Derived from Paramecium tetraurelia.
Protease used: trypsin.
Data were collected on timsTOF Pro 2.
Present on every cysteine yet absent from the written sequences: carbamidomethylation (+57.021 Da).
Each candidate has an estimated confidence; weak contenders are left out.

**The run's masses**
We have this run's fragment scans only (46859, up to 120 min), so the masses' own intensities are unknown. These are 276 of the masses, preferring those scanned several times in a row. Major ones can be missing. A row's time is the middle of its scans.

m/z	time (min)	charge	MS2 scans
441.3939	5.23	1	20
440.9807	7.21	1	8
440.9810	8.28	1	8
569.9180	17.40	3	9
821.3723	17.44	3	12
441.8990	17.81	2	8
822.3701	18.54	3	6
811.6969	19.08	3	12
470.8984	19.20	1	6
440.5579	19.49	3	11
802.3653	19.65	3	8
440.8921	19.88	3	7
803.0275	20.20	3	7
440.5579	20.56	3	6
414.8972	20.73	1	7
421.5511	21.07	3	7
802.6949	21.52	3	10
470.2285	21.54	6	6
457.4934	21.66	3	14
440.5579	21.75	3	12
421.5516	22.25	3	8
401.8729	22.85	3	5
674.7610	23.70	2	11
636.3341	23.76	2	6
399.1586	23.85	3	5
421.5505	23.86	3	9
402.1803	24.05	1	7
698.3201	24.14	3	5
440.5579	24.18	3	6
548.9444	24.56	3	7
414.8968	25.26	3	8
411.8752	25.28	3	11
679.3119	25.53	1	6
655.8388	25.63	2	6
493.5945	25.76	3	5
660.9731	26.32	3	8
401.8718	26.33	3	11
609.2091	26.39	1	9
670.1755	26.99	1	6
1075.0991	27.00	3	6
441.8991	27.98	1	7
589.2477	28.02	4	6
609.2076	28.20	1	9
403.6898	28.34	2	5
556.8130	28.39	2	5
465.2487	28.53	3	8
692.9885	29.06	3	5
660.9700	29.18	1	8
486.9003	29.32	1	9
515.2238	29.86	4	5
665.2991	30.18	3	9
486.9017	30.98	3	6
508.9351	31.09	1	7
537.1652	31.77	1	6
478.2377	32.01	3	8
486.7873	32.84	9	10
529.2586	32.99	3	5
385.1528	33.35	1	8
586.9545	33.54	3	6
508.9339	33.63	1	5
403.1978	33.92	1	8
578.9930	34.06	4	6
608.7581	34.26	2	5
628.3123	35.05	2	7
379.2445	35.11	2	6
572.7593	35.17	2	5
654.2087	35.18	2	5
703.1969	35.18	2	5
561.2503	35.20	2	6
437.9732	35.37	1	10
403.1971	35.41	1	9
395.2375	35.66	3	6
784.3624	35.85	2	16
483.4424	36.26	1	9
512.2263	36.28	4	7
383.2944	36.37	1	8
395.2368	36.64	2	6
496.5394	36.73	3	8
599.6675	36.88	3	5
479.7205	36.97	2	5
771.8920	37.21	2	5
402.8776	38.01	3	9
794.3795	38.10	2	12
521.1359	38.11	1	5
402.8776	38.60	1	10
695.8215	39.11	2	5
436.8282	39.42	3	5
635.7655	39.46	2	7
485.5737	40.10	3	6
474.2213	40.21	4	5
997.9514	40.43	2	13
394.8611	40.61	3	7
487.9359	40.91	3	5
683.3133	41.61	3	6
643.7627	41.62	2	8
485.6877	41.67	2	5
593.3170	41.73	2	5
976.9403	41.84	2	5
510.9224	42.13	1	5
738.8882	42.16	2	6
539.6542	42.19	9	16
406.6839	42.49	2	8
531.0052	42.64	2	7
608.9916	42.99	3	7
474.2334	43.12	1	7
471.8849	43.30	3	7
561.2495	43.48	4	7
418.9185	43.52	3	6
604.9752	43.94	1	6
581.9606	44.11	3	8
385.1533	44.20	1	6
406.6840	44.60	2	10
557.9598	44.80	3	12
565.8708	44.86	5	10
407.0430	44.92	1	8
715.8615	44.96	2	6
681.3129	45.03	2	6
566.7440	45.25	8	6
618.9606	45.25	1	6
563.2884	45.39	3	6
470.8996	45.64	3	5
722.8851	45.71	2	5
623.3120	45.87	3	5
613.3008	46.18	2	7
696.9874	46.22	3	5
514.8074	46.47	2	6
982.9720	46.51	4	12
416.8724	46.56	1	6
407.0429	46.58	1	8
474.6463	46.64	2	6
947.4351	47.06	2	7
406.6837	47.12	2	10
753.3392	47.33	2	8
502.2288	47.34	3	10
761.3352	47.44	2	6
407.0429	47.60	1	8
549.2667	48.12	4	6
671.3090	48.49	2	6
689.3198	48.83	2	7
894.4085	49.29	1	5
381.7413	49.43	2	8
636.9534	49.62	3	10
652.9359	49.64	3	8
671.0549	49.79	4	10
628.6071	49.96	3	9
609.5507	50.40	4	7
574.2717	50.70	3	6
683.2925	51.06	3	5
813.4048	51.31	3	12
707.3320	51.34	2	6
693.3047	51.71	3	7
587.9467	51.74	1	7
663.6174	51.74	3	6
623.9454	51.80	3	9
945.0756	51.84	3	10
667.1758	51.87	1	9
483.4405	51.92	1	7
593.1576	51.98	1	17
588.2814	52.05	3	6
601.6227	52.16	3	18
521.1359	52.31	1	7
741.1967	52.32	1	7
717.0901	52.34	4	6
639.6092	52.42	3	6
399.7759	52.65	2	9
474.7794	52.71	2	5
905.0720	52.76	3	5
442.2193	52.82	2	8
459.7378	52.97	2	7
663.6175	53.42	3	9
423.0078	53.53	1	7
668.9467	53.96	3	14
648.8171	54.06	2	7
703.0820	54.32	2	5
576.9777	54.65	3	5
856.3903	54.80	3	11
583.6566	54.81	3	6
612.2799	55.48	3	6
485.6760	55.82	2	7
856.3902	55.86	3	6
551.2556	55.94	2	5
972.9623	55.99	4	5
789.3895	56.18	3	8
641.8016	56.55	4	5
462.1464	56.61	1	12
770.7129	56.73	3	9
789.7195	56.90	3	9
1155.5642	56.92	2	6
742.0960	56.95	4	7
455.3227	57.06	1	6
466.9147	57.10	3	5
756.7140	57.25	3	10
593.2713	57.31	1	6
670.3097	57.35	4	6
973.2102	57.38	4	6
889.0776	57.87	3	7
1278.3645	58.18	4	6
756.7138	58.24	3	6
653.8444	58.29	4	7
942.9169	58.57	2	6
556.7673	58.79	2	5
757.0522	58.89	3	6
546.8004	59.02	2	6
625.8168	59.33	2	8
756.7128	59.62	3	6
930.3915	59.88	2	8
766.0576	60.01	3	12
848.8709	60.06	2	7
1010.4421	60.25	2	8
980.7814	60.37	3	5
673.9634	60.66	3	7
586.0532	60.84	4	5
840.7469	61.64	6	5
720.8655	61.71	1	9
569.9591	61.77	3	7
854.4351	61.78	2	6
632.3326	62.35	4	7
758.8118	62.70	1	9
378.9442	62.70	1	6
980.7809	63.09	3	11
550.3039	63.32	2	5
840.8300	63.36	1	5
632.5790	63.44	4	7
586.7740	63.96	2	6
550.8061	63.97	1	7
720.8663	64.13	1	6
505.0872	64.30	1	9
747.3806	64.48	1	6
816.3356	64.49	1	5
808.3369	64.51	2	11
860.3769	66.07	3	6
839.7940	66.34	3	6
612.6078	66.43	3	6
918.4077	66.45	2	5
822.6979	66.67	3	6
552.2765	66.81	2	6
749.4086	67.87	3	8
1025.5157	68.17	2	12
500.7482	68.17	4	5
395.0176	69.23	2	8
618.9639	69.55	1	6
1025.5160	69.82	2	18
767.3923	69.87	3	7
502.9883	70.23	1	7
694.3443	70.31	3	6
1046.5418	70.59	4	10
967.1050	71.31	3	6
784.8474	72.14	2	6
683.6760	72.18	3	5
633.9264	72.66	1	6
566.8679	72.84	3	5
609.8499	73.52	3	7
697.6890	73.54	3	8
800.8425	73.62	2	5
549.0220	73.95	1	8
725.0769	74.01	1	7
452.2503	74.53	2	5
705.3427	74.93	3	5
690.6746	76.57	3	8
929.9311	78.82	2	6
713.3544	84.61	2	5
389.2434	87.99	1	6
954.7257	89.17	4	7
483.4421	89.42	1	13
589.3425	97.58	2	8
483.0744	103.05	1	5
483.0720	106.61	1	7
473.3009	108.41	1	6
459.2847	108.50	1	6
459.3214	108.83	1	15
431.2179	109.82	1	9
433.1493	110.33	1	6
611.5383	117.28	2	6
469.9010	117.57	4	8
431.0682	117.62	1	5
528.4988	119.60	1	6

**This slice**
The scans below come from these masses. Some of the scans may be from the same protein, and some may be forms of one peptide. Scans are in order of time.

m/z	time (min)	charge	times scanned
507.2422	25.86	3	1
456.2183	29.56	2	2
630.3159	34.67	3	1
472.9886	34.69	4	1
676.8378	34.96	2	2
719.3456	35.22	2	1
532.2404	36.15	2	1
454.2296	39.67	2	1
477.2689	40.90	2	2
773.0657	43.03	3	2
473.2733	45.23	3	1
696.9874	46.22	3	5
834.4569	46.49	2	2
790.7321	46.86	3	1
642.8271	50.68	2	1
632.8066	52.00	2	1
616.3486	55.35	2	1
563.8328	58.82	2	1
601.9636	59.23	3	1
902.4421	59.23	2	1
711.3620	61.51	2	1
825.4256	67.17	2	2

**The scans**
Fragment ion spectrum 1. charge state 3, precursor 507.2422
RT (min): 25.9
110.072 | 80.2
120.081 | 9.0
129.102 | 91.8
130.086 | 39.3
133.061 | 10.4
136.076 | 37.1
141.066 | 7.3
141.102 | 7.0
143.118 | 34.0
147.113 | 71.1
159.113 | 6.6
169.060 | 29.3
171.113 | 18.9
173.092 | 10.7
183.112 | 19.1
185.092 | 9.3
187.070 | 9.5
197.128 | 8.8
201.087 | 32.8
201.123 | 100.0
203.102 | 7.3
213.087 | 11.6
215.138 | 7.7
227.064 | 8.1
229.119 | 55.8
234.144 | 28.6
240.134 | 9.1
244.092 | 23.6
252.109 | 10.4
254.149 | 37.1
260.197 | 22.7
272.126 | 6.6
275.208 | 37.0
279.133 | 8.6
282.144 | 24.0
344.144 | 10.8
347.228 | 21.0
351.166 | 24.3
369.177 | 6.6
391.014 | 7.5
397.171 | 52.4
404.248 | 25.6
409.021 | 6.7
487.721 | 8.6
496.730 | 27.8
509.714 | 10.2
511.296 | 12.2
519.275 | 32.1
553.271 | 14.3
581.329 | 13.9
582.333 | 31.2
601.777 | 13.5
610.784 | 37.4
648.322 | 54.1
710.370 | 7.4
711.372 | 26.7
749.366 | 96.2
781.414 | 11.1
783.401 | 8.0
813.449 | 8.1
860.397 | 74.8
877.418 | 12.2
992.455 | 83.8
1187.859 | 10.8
Candidate peptides:
1. EGLDLDQTEDEKK [0.99]
Labelled peaks: int. LD-CO 201.123; y6+ 749.366; y1-H2O+ 129.102; y8+ 992.455; y7-NH3+ 860.397; y1+ 147.113; int. LD 229.119; y5+ 648.322; b4-H2O+ 397.171; y1-NH3+ 130.086; y10++ 610.784; y2+ 275.208; int. GL-CO 143.118; y4+ 519.275; b2-H2O+ 169.060; y8++ 496.730; y3+ 404.248; b3-H2O+ 282.144; int. DQ 244.092; int. GL 171.113; y9++ 553.271; y10-H2O++ 601.777; y7+ 877.418; int. DLD 344.144; b2+ 187.070; y8-H2O++ 487.721

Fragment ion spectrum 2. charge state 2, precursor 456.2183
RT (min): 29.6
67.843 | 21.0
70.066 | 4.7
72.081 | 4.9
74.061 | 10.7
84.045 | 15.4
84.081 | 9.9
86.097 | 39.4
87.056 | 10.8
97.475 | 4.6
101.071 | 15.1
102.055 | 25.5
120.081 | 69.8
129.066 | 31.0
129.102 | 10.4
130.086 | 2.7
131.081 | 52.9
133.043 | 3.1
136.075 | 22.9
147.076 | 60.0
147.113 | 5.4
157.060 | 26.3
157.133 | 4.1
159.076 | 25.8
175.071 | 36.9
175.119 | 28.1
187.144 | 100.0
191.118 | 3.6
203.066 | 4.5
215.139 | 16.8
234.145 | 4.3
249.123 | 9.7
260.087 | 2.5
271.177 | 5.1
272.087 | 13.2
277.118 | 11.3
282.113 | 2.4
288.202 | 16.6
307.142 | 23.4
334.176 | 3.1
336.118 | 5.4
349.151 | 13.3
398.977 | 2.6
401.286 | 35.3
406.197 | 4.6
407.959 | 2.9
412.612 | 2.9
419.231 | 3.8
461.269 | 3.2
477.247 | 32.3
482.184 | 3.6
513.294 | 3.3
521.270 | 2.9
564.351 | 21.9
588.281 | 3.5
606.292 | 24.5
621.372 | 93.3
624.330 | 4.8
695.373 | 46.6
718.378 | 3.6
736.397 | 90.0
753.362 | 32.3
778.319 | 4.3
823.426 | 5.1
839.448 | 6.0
Candidate peptides:
1. SAFEGLCK [0.95]
Labelled peaks: F immonium 120.081; a2+ 131.081; L/I immonium 86.097; y4+ 477.247; y6+ 753.362; b2+ 159.076; E immonium 102.055; y5+ 606.292; y2+ 307.142; E-H2O immonium 84.045; y1-H2O+ 129.102; K-NH3 immonium 84.081; y1+ 147.113; y5-H2O+ 588.281; C(cam) immonium 133.043; y1-NH3+ 130.086
Looks chimeric with: SSDGYILR, 2+, precursor 455.74. Ions: b2+ 175.071; y1+ 175.119; y2+ 288.202; y3+ 401.286; y4+ 564.351; y5+ 621.372; y6+ 736.397; y7+ 823.426

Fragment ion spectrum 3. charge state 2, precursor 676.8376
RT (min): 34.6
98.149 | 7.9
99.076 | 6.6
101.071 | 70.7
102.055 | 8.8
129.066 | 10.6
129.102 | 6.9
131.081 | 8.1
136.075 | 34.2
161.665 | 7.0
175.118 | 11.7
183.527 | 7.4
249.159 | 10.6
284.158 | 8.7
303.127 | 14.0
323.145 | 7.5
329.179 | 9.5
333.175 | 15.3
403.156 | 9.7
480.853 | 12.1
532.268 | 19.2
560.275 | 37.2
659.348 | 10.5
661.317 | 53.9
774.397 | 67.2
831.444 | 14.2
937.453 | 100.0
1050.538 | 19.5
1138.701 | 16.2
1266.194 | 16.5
Candidate peptides:
1. SSQLYIEAQDAK [0.99]
Labelled peaks: y8+ 937.453; Q immonium 101.071; y7+ 774.397; y6+ 661.317; Y immonium 136.075; y9+ 1050.538; y5+ 532.268; y3+ 333.175; b3+ 303.127; int. SQL 329.179; E immonium 102.055; y1-H2O+ 129.102

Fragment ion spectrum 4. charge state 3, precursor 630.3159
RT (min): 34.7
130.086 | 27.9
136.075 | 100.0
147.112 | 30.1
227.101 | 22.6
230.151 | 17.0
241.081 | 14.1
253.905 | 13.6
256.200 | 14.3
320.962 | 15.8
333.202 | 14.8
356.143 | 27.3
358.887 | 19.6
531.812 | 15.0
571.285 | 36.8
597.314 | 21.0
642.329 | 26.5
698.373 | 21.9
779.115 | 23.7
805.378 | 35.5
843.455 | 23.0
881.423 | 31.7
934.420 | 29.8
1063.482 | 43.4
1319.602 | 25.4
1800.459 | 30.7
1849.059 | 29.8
Candidate peptides:
1. KPEEITKEEYANFYK [0.99]
Labelled peaks: Y immonium 136.075; y8+ 1063.482; y4+ 571.285; y6+ 805.378; y1+ 147.112; y7+ 934.420; y1-NH3+ 130.086; int. PEE 356.143; y5+ 642.329; int. PE 227.101; b6+ 698.373; b5+ 597.314; int. TK 230.151

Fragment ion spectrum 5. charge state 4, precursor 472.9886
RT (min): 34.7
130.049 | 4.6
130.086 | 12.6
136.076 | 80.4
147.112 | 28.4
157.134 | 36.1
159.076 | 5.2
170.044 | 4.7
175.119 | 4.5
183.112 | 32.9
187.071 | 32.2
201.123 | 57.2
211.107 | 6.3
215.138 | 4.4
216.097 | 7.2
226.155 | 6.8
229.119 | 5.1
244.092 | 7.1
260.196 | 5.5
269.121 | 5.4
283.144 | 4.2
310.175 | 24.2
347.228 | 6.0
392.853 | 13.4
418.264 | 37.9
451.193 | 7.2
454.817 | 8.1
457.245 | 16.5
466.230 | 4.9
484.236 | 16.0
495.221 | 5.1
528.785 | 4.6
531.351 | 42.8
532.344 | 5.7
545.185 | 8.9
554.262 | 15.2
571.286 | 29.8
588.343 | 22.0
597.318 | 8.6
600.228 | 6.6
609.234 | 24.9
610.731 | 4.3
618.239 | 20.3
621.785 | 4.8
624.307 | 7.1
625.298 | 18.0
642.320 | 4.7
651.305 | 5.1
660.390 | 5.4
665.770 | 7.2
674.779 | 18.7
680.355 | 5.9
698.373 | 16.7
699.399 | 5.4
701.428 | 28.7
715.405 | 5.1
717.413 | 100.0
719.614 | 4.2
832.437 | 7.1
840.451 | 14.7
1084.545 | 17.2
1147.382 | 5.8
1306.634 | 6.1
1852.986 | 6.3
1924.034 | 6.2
Same neutral mass as scan 4, in a different charge state and at about the same time. The peaks in common include scan 4's b5+, b6+, y1+, y4+ and y5+.
Candidate peptides:
1. KPEEITKEEYANFYK [0.99]
Labelled peaks: Y immonium 136.076; y4+ 571.286; y1+ 147.112; y2+ 310.175; y5-NH3+ 625.298; b9+ 1084.545; b6+ 698.373; y3+ 457.245; b4+ 484.236; y4-NH3+ 554.262; y1-NH3+ 130.086; b5+ 597.318; b10++ 624.307; b2+ 226.155; b6-H2O+ 680.355; b11-NH3++ 651.305; b4-H2O+ 466.230; y5+ 642.320

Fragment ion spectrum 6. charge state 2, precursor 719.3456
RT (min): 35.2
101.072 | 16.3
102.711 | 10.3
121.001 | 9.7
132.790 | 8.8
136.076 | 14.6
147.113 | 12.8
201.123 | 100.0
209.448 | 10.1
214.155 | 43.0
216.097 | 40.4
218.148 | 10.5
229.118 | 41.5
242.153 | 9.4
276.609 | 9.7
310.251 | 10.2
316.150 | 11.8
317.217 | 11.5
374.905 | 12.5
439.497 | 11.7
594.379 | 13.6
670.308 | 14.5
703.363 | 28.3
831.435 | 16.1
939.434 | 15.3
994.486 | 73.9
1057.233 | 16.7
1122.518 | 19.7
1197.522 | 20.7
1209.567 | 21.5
Candidate peptides:
1. DLSQYQEQEVAK [0.99]
Labelled peaks: a2+ 201.123; y8+ 994.486; b2+ 229.118; int. SQ 216.097; y6+ 703.363; y10+ 1209.567; Q immonium 101.072; y7+ 831.435; Y immonium 136.076; y1+ 147.113; b3+ 316.150; y3+ 317.217; y2+ 218.148

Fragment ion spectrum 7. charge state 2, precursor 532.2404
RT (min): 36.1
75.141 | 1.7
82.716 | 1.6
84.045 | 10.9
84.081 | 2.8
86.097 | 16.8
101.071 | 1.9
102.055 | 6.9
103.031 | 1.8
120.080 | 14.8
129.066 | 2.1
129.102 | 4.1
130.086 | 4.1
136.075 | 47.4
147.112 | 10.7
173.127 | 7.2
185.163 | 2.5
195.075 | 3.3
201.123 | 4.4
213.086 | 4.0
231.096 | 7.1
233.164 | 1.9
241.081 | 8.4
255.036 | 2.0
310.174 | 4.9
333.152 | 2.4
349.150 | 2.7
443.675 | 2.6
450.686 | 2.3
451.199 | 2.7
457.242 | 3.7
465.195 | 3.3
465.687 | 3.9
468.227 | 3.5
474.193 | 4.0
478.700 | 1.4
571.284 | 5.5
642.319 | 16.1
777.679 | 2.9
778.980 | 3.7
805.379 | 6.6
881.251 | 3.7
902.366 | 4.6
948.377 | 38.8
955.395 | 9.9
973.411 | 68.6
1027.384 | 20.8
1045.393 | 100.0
Against scan 5, this peptide measures about 825.46 Da lighter. The peaks in common include that scan's y1+, y2+, y3+, y4+ and y5+.
Candidate peptides:
1. EEYANFYK [0.99]
Labelled peaks: Y immonium 136.075; y5+ 642.319; F immonium 120.080; E-H2O immonium 84.045; y1+ 147.112; b2-H2O+ 241.081; a2+ 231.096; a1+ 102.055; y6+ 805.379; y4+ 571.284; y2+ 310.174; y1-NH3+ 130.086; y1-H2O+ 129.102; y3+ 457.242; K-NH3 immonium 84.081; int. YAN 349.150; int. ANF 333.152

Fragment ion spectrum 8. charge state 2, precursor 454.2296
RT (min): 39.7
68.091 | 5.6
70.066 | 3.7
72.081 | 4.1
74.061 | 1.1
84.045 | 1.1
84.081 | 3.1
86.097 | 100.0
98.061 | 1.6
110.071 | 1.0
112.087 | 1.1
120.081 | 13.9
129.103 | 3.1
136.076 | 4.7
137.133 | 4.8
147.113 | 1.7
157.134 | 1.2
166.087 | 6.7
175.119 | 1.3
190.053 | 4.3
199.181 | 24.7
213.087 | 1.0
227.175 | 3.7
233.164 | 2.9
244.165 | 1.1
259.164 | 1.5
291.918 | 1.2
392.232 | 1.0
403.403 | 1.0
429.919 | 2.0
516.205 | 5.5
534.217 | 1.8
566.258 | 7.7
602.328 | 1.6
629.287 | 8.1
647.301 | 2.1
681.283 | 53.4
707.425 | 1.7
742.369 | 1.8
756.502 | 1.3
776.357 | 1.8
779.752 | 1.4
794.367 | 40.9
Candidate peptides:
1. ILDREDF [0.50]
Labelled peaks: L/I immonium 86.097; y5+ 681.283; y6+ 794.367; a2+ 199.181; F immonium 120.081; y4+ 566.258; y1+ 166.087; int. DRED 516.205; b2+ 227.175; y6-H2O+ 776.357; b6+ 742.369; R-NH3 immonium 112.087; E-H2O immonium 84.045

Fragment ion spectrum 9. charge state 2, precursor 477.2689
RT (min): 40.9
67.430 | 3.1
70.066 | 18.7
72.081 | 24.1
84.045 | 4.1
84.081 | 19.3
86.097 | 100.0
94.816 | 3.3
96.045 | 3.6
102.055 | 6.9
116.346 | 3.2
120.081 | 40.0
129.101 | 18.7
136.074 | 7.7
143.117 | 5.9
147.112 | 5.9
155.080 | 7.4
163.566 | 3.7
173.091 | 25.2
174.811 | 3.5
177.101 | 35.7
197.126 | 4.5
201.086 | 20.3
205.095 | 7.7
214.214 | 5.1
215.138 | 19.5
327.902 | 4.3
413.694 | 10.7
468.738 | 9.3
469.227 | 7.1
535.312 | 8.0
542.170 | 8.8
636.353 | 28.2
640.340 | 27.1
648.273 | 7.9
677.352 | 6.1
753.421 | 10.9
Candidate peptides: no peptide assigned

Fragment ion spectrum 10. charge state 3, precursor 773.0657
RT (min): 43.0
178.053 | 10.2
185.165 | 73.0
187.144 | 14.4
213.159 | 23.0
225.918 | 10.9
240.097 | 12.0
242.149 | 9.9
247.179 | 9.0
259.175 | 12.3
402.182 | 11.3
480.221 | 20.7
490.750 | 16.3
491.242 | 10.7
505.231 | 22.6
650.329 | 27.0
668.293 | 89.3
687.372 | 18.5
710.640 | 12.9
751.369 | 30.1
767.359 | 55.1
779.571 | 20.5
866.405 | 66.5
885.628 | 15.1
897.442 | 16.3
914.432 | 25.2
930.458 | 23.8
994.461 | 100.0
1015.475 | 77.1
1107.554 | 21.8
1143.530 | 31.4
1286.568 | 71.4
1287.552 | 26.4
Candidate peptides:
1. IVPDKNNNTLTIQDTGIGM(ox)TR [0.90]
Labelled peaks: y9+ 994.461; a2+ 185.165; y8+ 866.405; y7+ 751.369; y6+ 650.329; y9-CH4SO+ 930.458; b2+ 213.159; y10+ 1107.554; y4+ 480.221

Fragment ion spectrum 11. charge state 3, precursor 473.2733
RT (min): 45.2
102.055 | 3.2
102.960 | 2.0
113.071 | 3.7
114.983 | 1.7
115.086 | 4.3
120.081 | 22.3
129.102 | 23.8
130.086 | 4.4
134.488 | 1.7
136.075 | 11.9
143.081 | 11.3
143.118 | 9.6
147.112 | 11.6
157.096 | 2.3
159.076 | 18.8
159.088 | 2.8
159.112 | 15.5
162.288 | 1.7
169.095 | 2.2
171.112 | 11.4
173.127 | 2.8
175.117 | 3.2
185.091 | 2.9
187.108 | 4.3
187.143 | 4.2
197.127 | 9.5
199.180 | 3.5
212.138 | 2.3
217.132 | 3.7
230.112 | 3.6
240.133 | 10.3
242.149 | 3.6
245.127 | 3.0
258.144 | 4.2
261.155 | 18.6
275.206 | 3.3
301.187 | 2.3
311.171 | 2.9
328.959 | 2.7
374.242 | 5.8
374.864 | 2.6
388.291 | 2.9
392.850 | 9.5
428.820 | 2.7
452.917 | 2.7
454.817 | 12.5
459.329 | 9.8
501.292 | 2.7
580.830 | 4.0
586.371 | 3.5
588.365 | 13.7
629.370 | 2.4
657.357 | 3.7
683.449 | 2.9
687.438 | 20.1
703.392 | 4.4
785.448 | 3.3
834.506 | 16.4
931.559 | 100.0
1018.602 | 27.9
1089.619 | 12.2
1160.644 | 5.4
Candidate peptides:
1. ASVAASPFVEALKK [0.99]
Labelled peaks: y8+ 931.559; y9+ 1018.602; y1-H2O+ 129.102; F immonium 120.081; y6+ 687.438; b2+ 159.076; y7+ 834.506; int. SV-CO 159.112; y5+ 588.365; y10+ 1089.619; y1+ 147.112; int. VA 171.112; int. AA 143.081; b3-H2O+ 240.133; y4+ 459.329; int. VA-CO 143.118; y11+ 1160.644; y1-NH3+ 130.086; int. AA-CO 115.086; int. SV 187.108; b3+ 258.144; y11++ 580.830; int. PF-CO 217.132; int. PFVEAL 657.357; int. VAA 242.149; int. AAS 230.112; y2+ 275.206; E immonium 102.055; int. PF 245.127; int. SP 185.091; b4-H2O+ 311.171; y3+ 388.291; y9-NH3++ 501.292; int. SP-CO 157.096; int. SV-H2O 169.095

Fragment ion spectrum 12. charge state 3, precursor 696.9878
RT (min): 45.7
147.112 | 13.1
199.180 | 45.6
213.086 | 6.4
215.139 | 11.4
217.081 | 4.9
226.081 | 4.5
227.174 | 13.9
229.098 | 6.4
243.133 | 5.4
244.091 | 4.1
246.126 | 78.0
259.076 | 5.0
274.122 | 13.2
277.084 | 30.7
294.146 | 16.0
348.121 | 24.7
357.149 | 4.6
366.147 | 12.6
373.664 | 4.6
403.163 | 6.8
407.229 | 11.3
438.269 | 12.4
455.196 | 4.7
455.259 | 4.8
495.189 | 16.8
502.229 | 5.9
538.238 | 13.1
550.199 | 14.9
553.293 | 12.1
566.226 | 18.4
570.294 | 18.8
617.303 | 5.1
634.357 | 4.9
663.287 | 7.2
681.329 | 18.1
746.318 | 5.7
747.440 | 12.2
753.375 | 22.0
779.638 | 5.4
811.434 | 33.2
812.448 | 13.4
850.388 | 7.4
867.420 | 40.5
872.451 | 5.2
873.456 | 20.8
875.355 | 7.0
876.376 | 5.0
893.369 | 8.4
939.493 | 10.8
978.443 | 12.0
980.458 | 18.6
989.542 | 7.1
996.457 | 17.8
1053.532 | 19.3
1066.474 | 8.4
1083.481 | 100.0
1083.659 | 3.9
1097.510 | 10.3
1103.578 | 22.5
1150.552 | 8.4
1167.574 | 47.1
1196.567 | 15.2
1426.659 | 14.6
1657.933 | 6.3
Candidate peptides:
1. CIEM(ox)ITEISENAEDYKK [0.99]
Labelled peaks: y9+ 1083.481; a2+ 246.126; y7+ 867.420; int. EM(ox) 277.084; y6+ 753.375; y8+ 996.457; y10+ 1196.567; b4+ 550.199; y12+ 1426.659; b2+ 274.122; y1+ 147.112; y3+ 438.269; y4+ 553.293; y8-H2O+ 978.443; int. IT 215.139; b7+ 893.369; y9-NH3+ 1066.474; y7-NH3+ 850.388; b5+ 663.287; b7-H2O+ 875.355; b3+ 403.163; b6-H2O+ 746.318; int. IE 243.133; int. EM(ox)-H2O 259.076; int. SE 217.081; int. EN-H2O 226.081; int. EN 244.091
Looks chimeric with: LINNQIQYLM(ox)K, 2+, precursor 697.38. Ions: b2+ 227.174; y2+ 294.146; y3+ 407.229; b4+ 455.259; y4+ 570.294; y6+ 811.434; y7+ 939.493; y8+ 1053.532; y9+ 1167.574

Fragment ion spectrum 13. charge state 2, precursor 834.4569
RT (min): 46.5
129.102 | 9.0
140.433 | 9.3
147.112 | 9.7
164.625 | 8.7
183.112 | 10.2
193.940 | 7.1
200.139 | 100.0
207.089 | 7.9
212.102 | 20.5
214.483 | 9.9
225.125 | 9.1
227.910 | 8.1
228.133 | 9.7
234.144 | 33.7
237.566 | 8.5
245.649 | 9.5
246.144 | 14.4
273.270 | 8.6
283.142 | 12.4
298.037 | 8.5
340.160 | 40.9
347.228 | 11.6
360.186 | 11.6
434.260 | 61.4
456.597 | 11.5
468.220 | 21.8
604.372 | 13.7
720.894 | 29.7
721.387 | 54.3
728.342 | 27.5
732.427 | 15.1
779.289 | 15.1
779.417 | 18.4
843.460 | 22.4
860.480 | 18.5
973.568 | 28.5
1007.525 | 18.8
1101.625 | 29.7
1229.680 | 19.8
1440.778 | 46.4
Candidate peptides:
1. NIPNQQLQQGISLSK [0.99]
Labelled peaks: a2+ 200.139; y4+ 434.260; y13+ 1440.778; int. PNQ 340.160; y2+ 234.144; y13++ 720.894; y10+ 1101.625; y9+ 973.568; y8-NH3+ 843.460; int. PNQQ 468.220; int. PN 212.102; y11+ 1229.680; y8+ 860.480; y7+ 732.427; y6+ 604.372; y3+ 347.228; y1+ 147.112; b2+ 228.133; y1-H2O+ 129.102

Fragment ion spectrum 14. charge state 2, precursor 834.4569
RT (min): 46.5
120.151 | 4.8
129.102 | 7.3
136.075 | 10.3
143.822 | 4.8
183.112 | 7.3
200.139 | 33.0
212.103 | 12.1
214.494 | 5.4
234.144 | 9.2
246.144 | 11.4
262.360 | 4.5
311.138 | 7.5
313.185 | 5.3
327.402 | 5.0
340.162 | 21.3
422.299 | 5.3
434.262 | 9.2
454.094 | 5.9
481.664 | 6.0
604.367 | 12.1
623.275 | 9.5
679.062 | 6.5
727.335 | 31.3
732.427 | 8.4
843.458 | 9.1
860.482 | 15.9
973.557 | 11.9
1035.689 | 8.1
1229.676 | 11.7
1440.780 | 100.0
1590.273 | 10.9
Same precursor as scan 13 and at about the same time. Recurring here: scan 13's y2+, y4+, y6+, y7+, y8+, y9+, y11+ and y13+.
Candidate peptides:
1. NIPNQQLQQGISLSK [0.99]
Labelled peaks: y13+ 1440.780; a2+ 200.139; int. PNQ 340.162; y8+ 860.482; int. PN 212.103; y6+ 604.367; y9+ 973.557; y11+ 1229.676; y2+ 234.144; y4+ 434.262; y8-NH3+ 843.458; y7+ 732.427; y1-H2O+ 129.102

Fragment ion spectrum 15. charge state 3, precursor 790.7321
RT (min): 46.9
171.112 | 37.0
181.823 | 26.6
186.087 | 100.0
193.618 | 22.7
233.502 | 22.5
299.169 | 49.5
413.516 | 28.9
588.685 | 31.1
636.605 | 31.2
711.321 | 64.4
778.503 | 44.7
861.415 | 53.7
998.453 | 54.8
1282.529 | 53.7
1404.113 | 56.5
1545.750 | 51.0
Candidate peptides:
1. VAQSLNNVFATNIHQASQNADK [0.60]
Labelled peaks: y9+ 998.453; y8+ 861.415; b3+ 299.169; b2+ 171.112

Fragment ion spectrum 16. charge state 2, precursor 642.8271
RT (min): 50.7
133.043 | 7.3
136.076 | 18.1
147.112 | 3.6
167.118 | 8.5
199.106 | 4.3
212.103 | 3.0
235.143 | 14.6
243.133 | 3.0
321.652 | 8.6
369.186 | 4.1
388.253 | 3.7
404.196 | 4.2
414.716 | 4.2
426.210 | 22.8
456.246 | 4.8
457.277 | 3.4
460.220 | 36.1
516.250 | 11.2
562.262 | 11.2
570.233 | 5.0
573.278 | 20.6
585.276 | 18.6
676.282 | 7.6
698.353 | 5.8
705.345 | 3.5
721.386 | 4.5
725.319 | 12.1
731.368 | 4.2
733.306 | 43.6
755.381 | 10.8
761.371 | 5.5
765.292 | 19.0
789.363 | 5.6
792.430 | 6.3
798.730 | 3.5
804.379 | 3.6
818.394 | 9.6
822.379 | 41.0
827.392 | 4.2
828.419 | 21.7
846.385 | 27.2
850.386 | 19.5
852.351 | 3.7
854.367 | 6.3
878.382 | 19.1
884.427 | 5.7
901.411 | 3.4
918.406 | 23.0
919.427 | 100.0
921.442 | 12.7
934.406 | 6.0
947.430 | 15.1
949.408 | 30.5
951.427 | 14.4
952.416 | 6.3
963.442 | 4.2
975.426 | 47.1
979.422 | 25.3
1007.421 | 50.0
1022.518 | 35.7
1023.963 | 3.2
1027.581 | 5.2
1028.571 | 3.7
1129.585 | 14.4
Candidate peptides:
1. YVTEAFADAGIK [0.90]
Labelled peaks: y10+ 1022.518; Y immonium 136.076; a2+ 235.143; y8+ 792.430; y7+ 721.386; y4+ 388.253; y1+ 147.112

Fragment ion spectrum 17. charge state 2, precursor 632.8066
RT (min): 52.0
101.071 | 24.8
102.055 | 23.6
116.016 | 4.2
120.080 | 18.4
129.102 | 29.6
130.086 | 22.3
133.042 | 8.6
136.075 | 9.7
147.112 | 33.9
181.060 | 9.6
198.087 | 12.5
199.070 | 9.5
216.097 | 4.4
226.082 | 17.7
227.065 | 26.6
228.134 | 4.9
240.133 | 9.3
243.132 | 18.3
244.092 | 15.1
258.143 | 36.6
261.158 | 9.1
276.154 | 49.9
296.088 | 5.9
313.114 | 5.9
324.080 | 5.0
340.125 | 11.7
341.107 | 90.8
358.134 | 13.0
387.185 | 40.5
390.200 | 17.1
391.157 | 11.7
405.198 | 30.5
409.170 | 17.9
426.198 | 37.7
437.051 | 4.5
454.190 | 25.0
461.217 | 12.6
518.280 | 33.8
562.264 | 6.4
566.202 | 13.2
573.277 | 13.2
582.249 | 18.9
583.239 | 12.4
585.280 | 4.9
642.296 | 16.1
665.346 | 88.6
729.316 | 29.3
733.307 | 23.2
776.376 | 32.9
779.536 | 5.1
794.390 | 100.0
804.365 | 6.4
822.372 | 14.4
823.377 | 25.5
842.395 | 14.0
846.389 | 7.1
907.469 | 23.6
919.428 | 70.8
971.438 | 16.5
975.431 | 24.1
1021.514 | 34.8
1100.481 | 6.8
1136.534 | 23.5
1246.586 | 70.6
Candidate peptides:
1. QDNLEFLEEK [0.99]
Labelled peaks: y6+ 794.390; b3-NH3+ 341.107; y5+ 665.346; y2+ 276.154; y3-H2O+ 387.185; y2-H2O+ 258.143; y8+ 1021.514; y1+ 147.112; y4+ 518.280; y6-H2O+ 776.376; y3+ 405.198; y1-H2O+ 129.102; b6-H2O+ 729.316; b2-NH3+ 227.065; b4-NH3+ 454.190; a1+ 101.071; y7+ 907.469; E immonium 102.055; y9+ 1136.534; y1-NH3+ 130.086; b5-H2O+ 582.249; F immonium 120.080; int. LE 243.132; b2-H2O+ 226.082; int. LEF 390.200; b8-H2O+ 971.438; b2+ 244.092; b7-H2O+ 842.395; b3+ 358.134; b5-NH3+ 583.239; b3-H2O+ 340.125; int. FL 261.158; b9-H2O+ 1100.481; int. NL 228.134; a2+ 216.097

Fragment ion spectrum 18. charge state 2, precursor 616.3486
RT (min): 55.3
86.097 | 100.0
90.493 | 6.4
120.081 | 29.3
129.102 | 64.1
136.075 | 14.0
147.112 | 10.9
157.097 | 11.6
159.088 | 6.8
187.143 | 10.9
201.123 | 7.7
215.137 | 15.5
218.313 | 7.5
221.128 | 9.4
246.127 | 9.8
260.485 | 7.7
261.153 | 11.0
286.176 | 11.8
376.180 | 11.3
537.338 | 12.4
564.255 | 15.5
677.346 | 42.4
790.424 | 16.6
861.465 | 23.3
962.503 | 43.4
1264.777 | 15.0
Candidate peptides:
1. GVLTAIITSDNK [0.99]
Labelled peaks: L/I immonium 86.097; a2+ 129.102; y9+ 962.503; y6+ 677.346; y8+ 861.465; y7+ 790.424; y5+ 564.255; int. LT 215.137; b6-H2O+ 537.338; int. LTA 286.176; b2+ 157.097; y3+ 376.180; y2+ 261.153; y1+ 147.112; int. LT-CO 187.143

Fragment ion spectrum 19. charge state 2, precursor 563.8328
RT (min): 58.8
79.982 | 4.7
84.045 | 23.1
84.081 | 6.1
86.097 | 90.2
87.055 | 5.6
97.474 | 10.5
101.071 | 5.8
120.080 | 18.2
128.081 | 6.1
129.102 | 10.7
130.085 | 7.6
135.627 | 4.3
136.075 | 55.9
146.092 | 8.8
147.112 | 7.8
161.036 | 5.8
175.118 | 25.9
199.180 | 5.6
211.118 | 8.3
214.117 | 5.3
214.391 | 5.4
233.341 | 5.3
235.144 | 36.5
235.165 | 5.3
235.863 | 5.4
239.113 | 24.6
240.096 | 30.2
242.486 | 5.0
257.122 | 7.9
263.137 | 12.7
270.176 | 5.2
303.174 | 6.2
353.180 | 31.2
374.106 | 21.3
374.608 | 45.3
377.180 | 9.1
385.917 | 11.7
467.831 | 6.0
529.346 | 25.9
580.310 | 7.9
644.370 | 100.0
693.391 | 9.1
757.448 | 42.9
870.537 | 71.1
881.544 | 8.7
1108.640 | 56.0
Candidate peptides:
1. QQLIDLIQR [0.99]
Labelled peaks: y5+ 644.370; L/I immonium 86.097; y7+ 870.537; y6+ 757.448; b3-NH3+ 353.180; b2-NH3+ 240.096; y4+ 529.346; y1+ 175.118; b2-H2O+ 239.113; Q-NH3 immonium 84.045; b6-H2O+ 693.391; b2+ 257.122; b5-H2O+ 580.310; y2+ 303.174; a1+ 101.071

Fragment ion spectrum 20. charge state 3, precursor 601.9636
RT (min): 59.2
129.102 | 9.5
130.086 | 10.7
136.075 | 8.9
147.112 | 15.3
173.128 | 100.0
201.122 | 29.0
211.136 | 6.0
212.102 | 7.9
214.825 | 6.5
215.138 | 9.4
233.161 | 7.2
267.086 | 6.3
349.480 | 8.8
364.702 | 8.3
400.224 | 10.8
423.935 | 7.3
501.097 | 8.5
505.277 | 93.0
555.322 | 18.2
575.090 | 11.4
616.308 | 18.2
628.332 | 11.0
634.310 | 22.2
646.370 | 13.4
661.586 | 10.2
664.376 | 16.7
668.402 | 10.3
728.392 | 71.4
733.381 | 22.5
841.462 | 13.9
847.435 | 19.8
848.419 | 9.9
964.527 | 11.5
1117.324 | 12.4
Candidate peptides:
1. SITDPDSAGLNVEPNFK [0.90]
Labelled peaks: a2+ 173.128; y4+ 505.277; b2+ 201.122; y6+ 733.381; y5+ 634.310; y7+ 847.435; y5-H2O+ 616.308; y1+ 147.112; y1-NH3+ 130.086; y1-H2O+ 129.102; int. IT 215.138; int. PN 212.102

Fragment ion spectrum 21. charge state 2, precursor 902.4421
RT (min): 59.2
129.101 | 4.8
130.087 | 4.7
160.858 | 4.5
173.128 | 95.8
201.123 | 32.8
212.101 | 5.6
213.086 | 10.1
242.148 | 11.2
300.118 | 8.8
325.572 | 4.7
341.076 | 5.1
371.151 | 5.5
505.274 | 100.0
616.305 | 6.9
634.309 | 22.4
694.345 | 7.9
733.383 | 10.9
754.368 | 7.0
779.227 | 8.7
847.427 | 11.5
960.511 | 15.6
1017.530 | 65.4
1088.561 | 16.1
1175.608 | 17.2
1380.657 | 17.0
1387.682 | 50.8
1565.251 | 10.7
The same neutral mass as scan 20, in a different charge state and at about the same time. Shared peaks include that scan's b2+, y4+, y5+, y6+ and y7+.
Candidate peptides:
1. SITDPDSAGLNVEPNFK [0.99]
Labelled peaks: y4+ 505.274; a2+ 173.128; y9+ 1017.530; y13+ 1387.682; b2+ 201.123; y5+ 634.309; y11+ 1175.608; y10+ 1088.561; y8+ 960.511; y7+ 847.427; int. AGL 242.148; y6+ 733.383; int. DP 213.086; int. PDS 300.118; y13++ 694.345; y5-H2O+ 616.305; int. PN 212.101; int. PDSA 371.151; y1-H2O+ 129.101; y1-NH3+ 130.087

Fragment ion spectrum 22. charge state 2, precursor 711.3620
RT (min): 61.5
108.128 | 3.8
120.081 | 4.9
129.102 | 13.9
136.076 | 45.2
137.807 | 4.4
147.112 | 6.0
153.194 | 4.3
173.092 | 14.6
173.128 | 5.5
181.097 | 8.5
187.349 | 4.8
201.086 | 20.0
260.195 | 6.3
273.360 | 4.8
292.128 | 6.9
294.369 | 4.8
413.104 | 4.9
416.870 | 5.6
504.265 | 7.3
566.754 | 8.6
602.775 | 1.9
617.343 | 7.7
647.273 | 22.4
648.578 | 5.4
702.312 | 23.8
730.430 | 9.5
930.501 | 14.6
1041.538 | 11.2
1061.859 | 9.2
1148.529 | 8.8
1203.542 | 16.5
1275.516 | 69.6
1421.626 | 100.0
Candidate peptides:
1. AEYQEAILEDLK [0.99]
Labelled peaks: Y immonium 136.076; b2+ 201.086; y8+ 930.501; a2+ 173.092; y1-H2O+ 129.102; y9-NH3+ 1041.538; y6+ 730.430; y5+ 617.343; y4+ 504.265; y2+ 260.195; y1+ 147.112

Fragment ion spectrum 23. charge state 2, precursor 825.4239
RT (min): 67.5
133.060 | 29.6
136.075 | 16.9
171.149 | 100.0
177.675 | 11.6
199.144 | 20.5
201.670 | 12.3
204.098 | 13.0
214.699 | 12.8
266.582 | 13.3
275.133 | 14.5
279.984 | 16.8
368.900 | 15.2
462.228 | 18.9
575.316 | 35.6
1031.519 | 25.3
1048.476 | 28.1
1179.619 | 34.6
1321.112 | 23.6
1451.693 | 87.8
Candidate peptides:
1. VVGDTFDELVLNSNK [0.90]
Labelled peaks: a2+ 171.149; y13+ 1451.693; y5+ 575.316; y9+ 1031.519; b2+ 199.144; y4+ 462.228

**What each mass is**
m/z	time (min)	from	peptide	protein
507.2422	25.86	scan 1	EGLDLDQTEDEKK	Histidine kinase/HSP90-like ATPase domain-containing protein (A0BE04)
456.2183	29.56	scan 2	SAFEGLCK	a variant or close relative of Histidine kinase/HSP90-like ATPase domain-containing protein (A0BE04)
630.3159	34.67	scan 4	KPEEITKEEYANFYK	Histidine kinase/HSP90-like ATPase domain-containing protein (A0BE04)
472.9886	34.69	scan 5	KPEEITKEEYANFYK	Histidine kinase/HSP90-like ATPase domain-containing protein (A0BE04)
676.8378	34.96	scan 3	SSQLYIEAQDAK	glutamate--tRNA ligase (A0BIP1)
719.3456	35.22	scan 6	DLSQYQEQEVAK	Uncharacterized protein (A0DM40)
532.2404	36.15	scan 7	EEYANFYK	Histidine kinase/HSP90-like ATPase domain-containing protein (A0BE04)
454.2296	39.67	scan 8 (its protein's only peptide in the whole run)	ILDREDF (uncertain)	Transmembrane protein (A0DS15), if the peptide is right (rests on one peptide)
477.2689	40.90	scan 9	not assigned	-
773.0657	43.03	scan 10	IVPDKNNNTLTIQDTGIGM(ox)TR	Histidine kinase/HSP90-like ATPase domain-containing protein (A0BE04)
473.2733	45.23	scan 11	ASVAASPFVEALKK	Histidine kinase/HSP90-like ATPase domain-containing protein (A0BE04)
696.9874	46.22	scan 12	CIEM(ox)ITEISENAEDYKK	Histidine kinase/HSP90-like ATPase domain-containing protein (A0BE04)
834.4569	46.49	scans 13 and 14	NIPNQQLQQGISLSK	Uncharacterized protein (A0DM40)
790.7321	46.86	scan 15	VAQSLNNVFATNIHQASQNADK (uncertain)	Uncharacterized protein (A0DM40), if the peptide is right
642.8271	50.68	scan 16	YVTEAFADAGIK	glutamate--tRNA ligase (A0BIP1)
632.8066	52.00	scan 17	QDNLEFLEEK	Histidine kinase/HSP90-like ATPase domain-containing protein (A0BE04)
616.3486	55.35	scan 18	GVLTAIITSDNK	Anaphase-promoting complex subunit 4 WD40 domain-containing protein (A0ECQ4)
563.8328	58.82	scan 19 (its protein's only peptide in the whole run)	QQLIDLIQR	Uncharacterized protein (A0E7N9) (rests on one peptide)
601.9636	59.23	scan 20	SITDPDSAGLNVEPNFK	Histidine kinase/HSP90-like ATPase domain-containing protein (A0BE04)
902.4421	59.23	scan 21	SITDPDSAGLNVEPNFK	Histidine kinase/HSP90-like ATPase domain-containing protein (A0BE04)
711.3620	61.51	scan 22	AEYQEAILEDLK	glutamate--tRNA ligase (A0BIP1)
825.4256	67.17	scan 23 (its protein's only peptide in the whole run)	VVGDTFDELVLNSNK	Thioredoxin domain-containing protein (A0BSE8) (rests on one peptide)

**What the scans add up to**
- Scans 1, 2, 4, 5, 7, 10, 11, 12, 17, 20 and 21: 9 peptides of Histidine kinase/HSP90-like ATPase domain-containing protein (GSPATT00027802001, A0BE04) or of its close relatives.
- Scans 3, 16 and 22: 3 peptides of glutamate--tRNA ligase (GSPATT00004780001, A0BIP1). These scans cover residues 20-31, 322-333 and 422-433 of its 551 residues.
- Scans 6, 13 and 14: 2 peptides of Uncharacterized protein (GSPATT00018325001, A0DM40). These scans cover residues 129-143 and 300-311 of its 347 residues. Scan 15 may belong here too.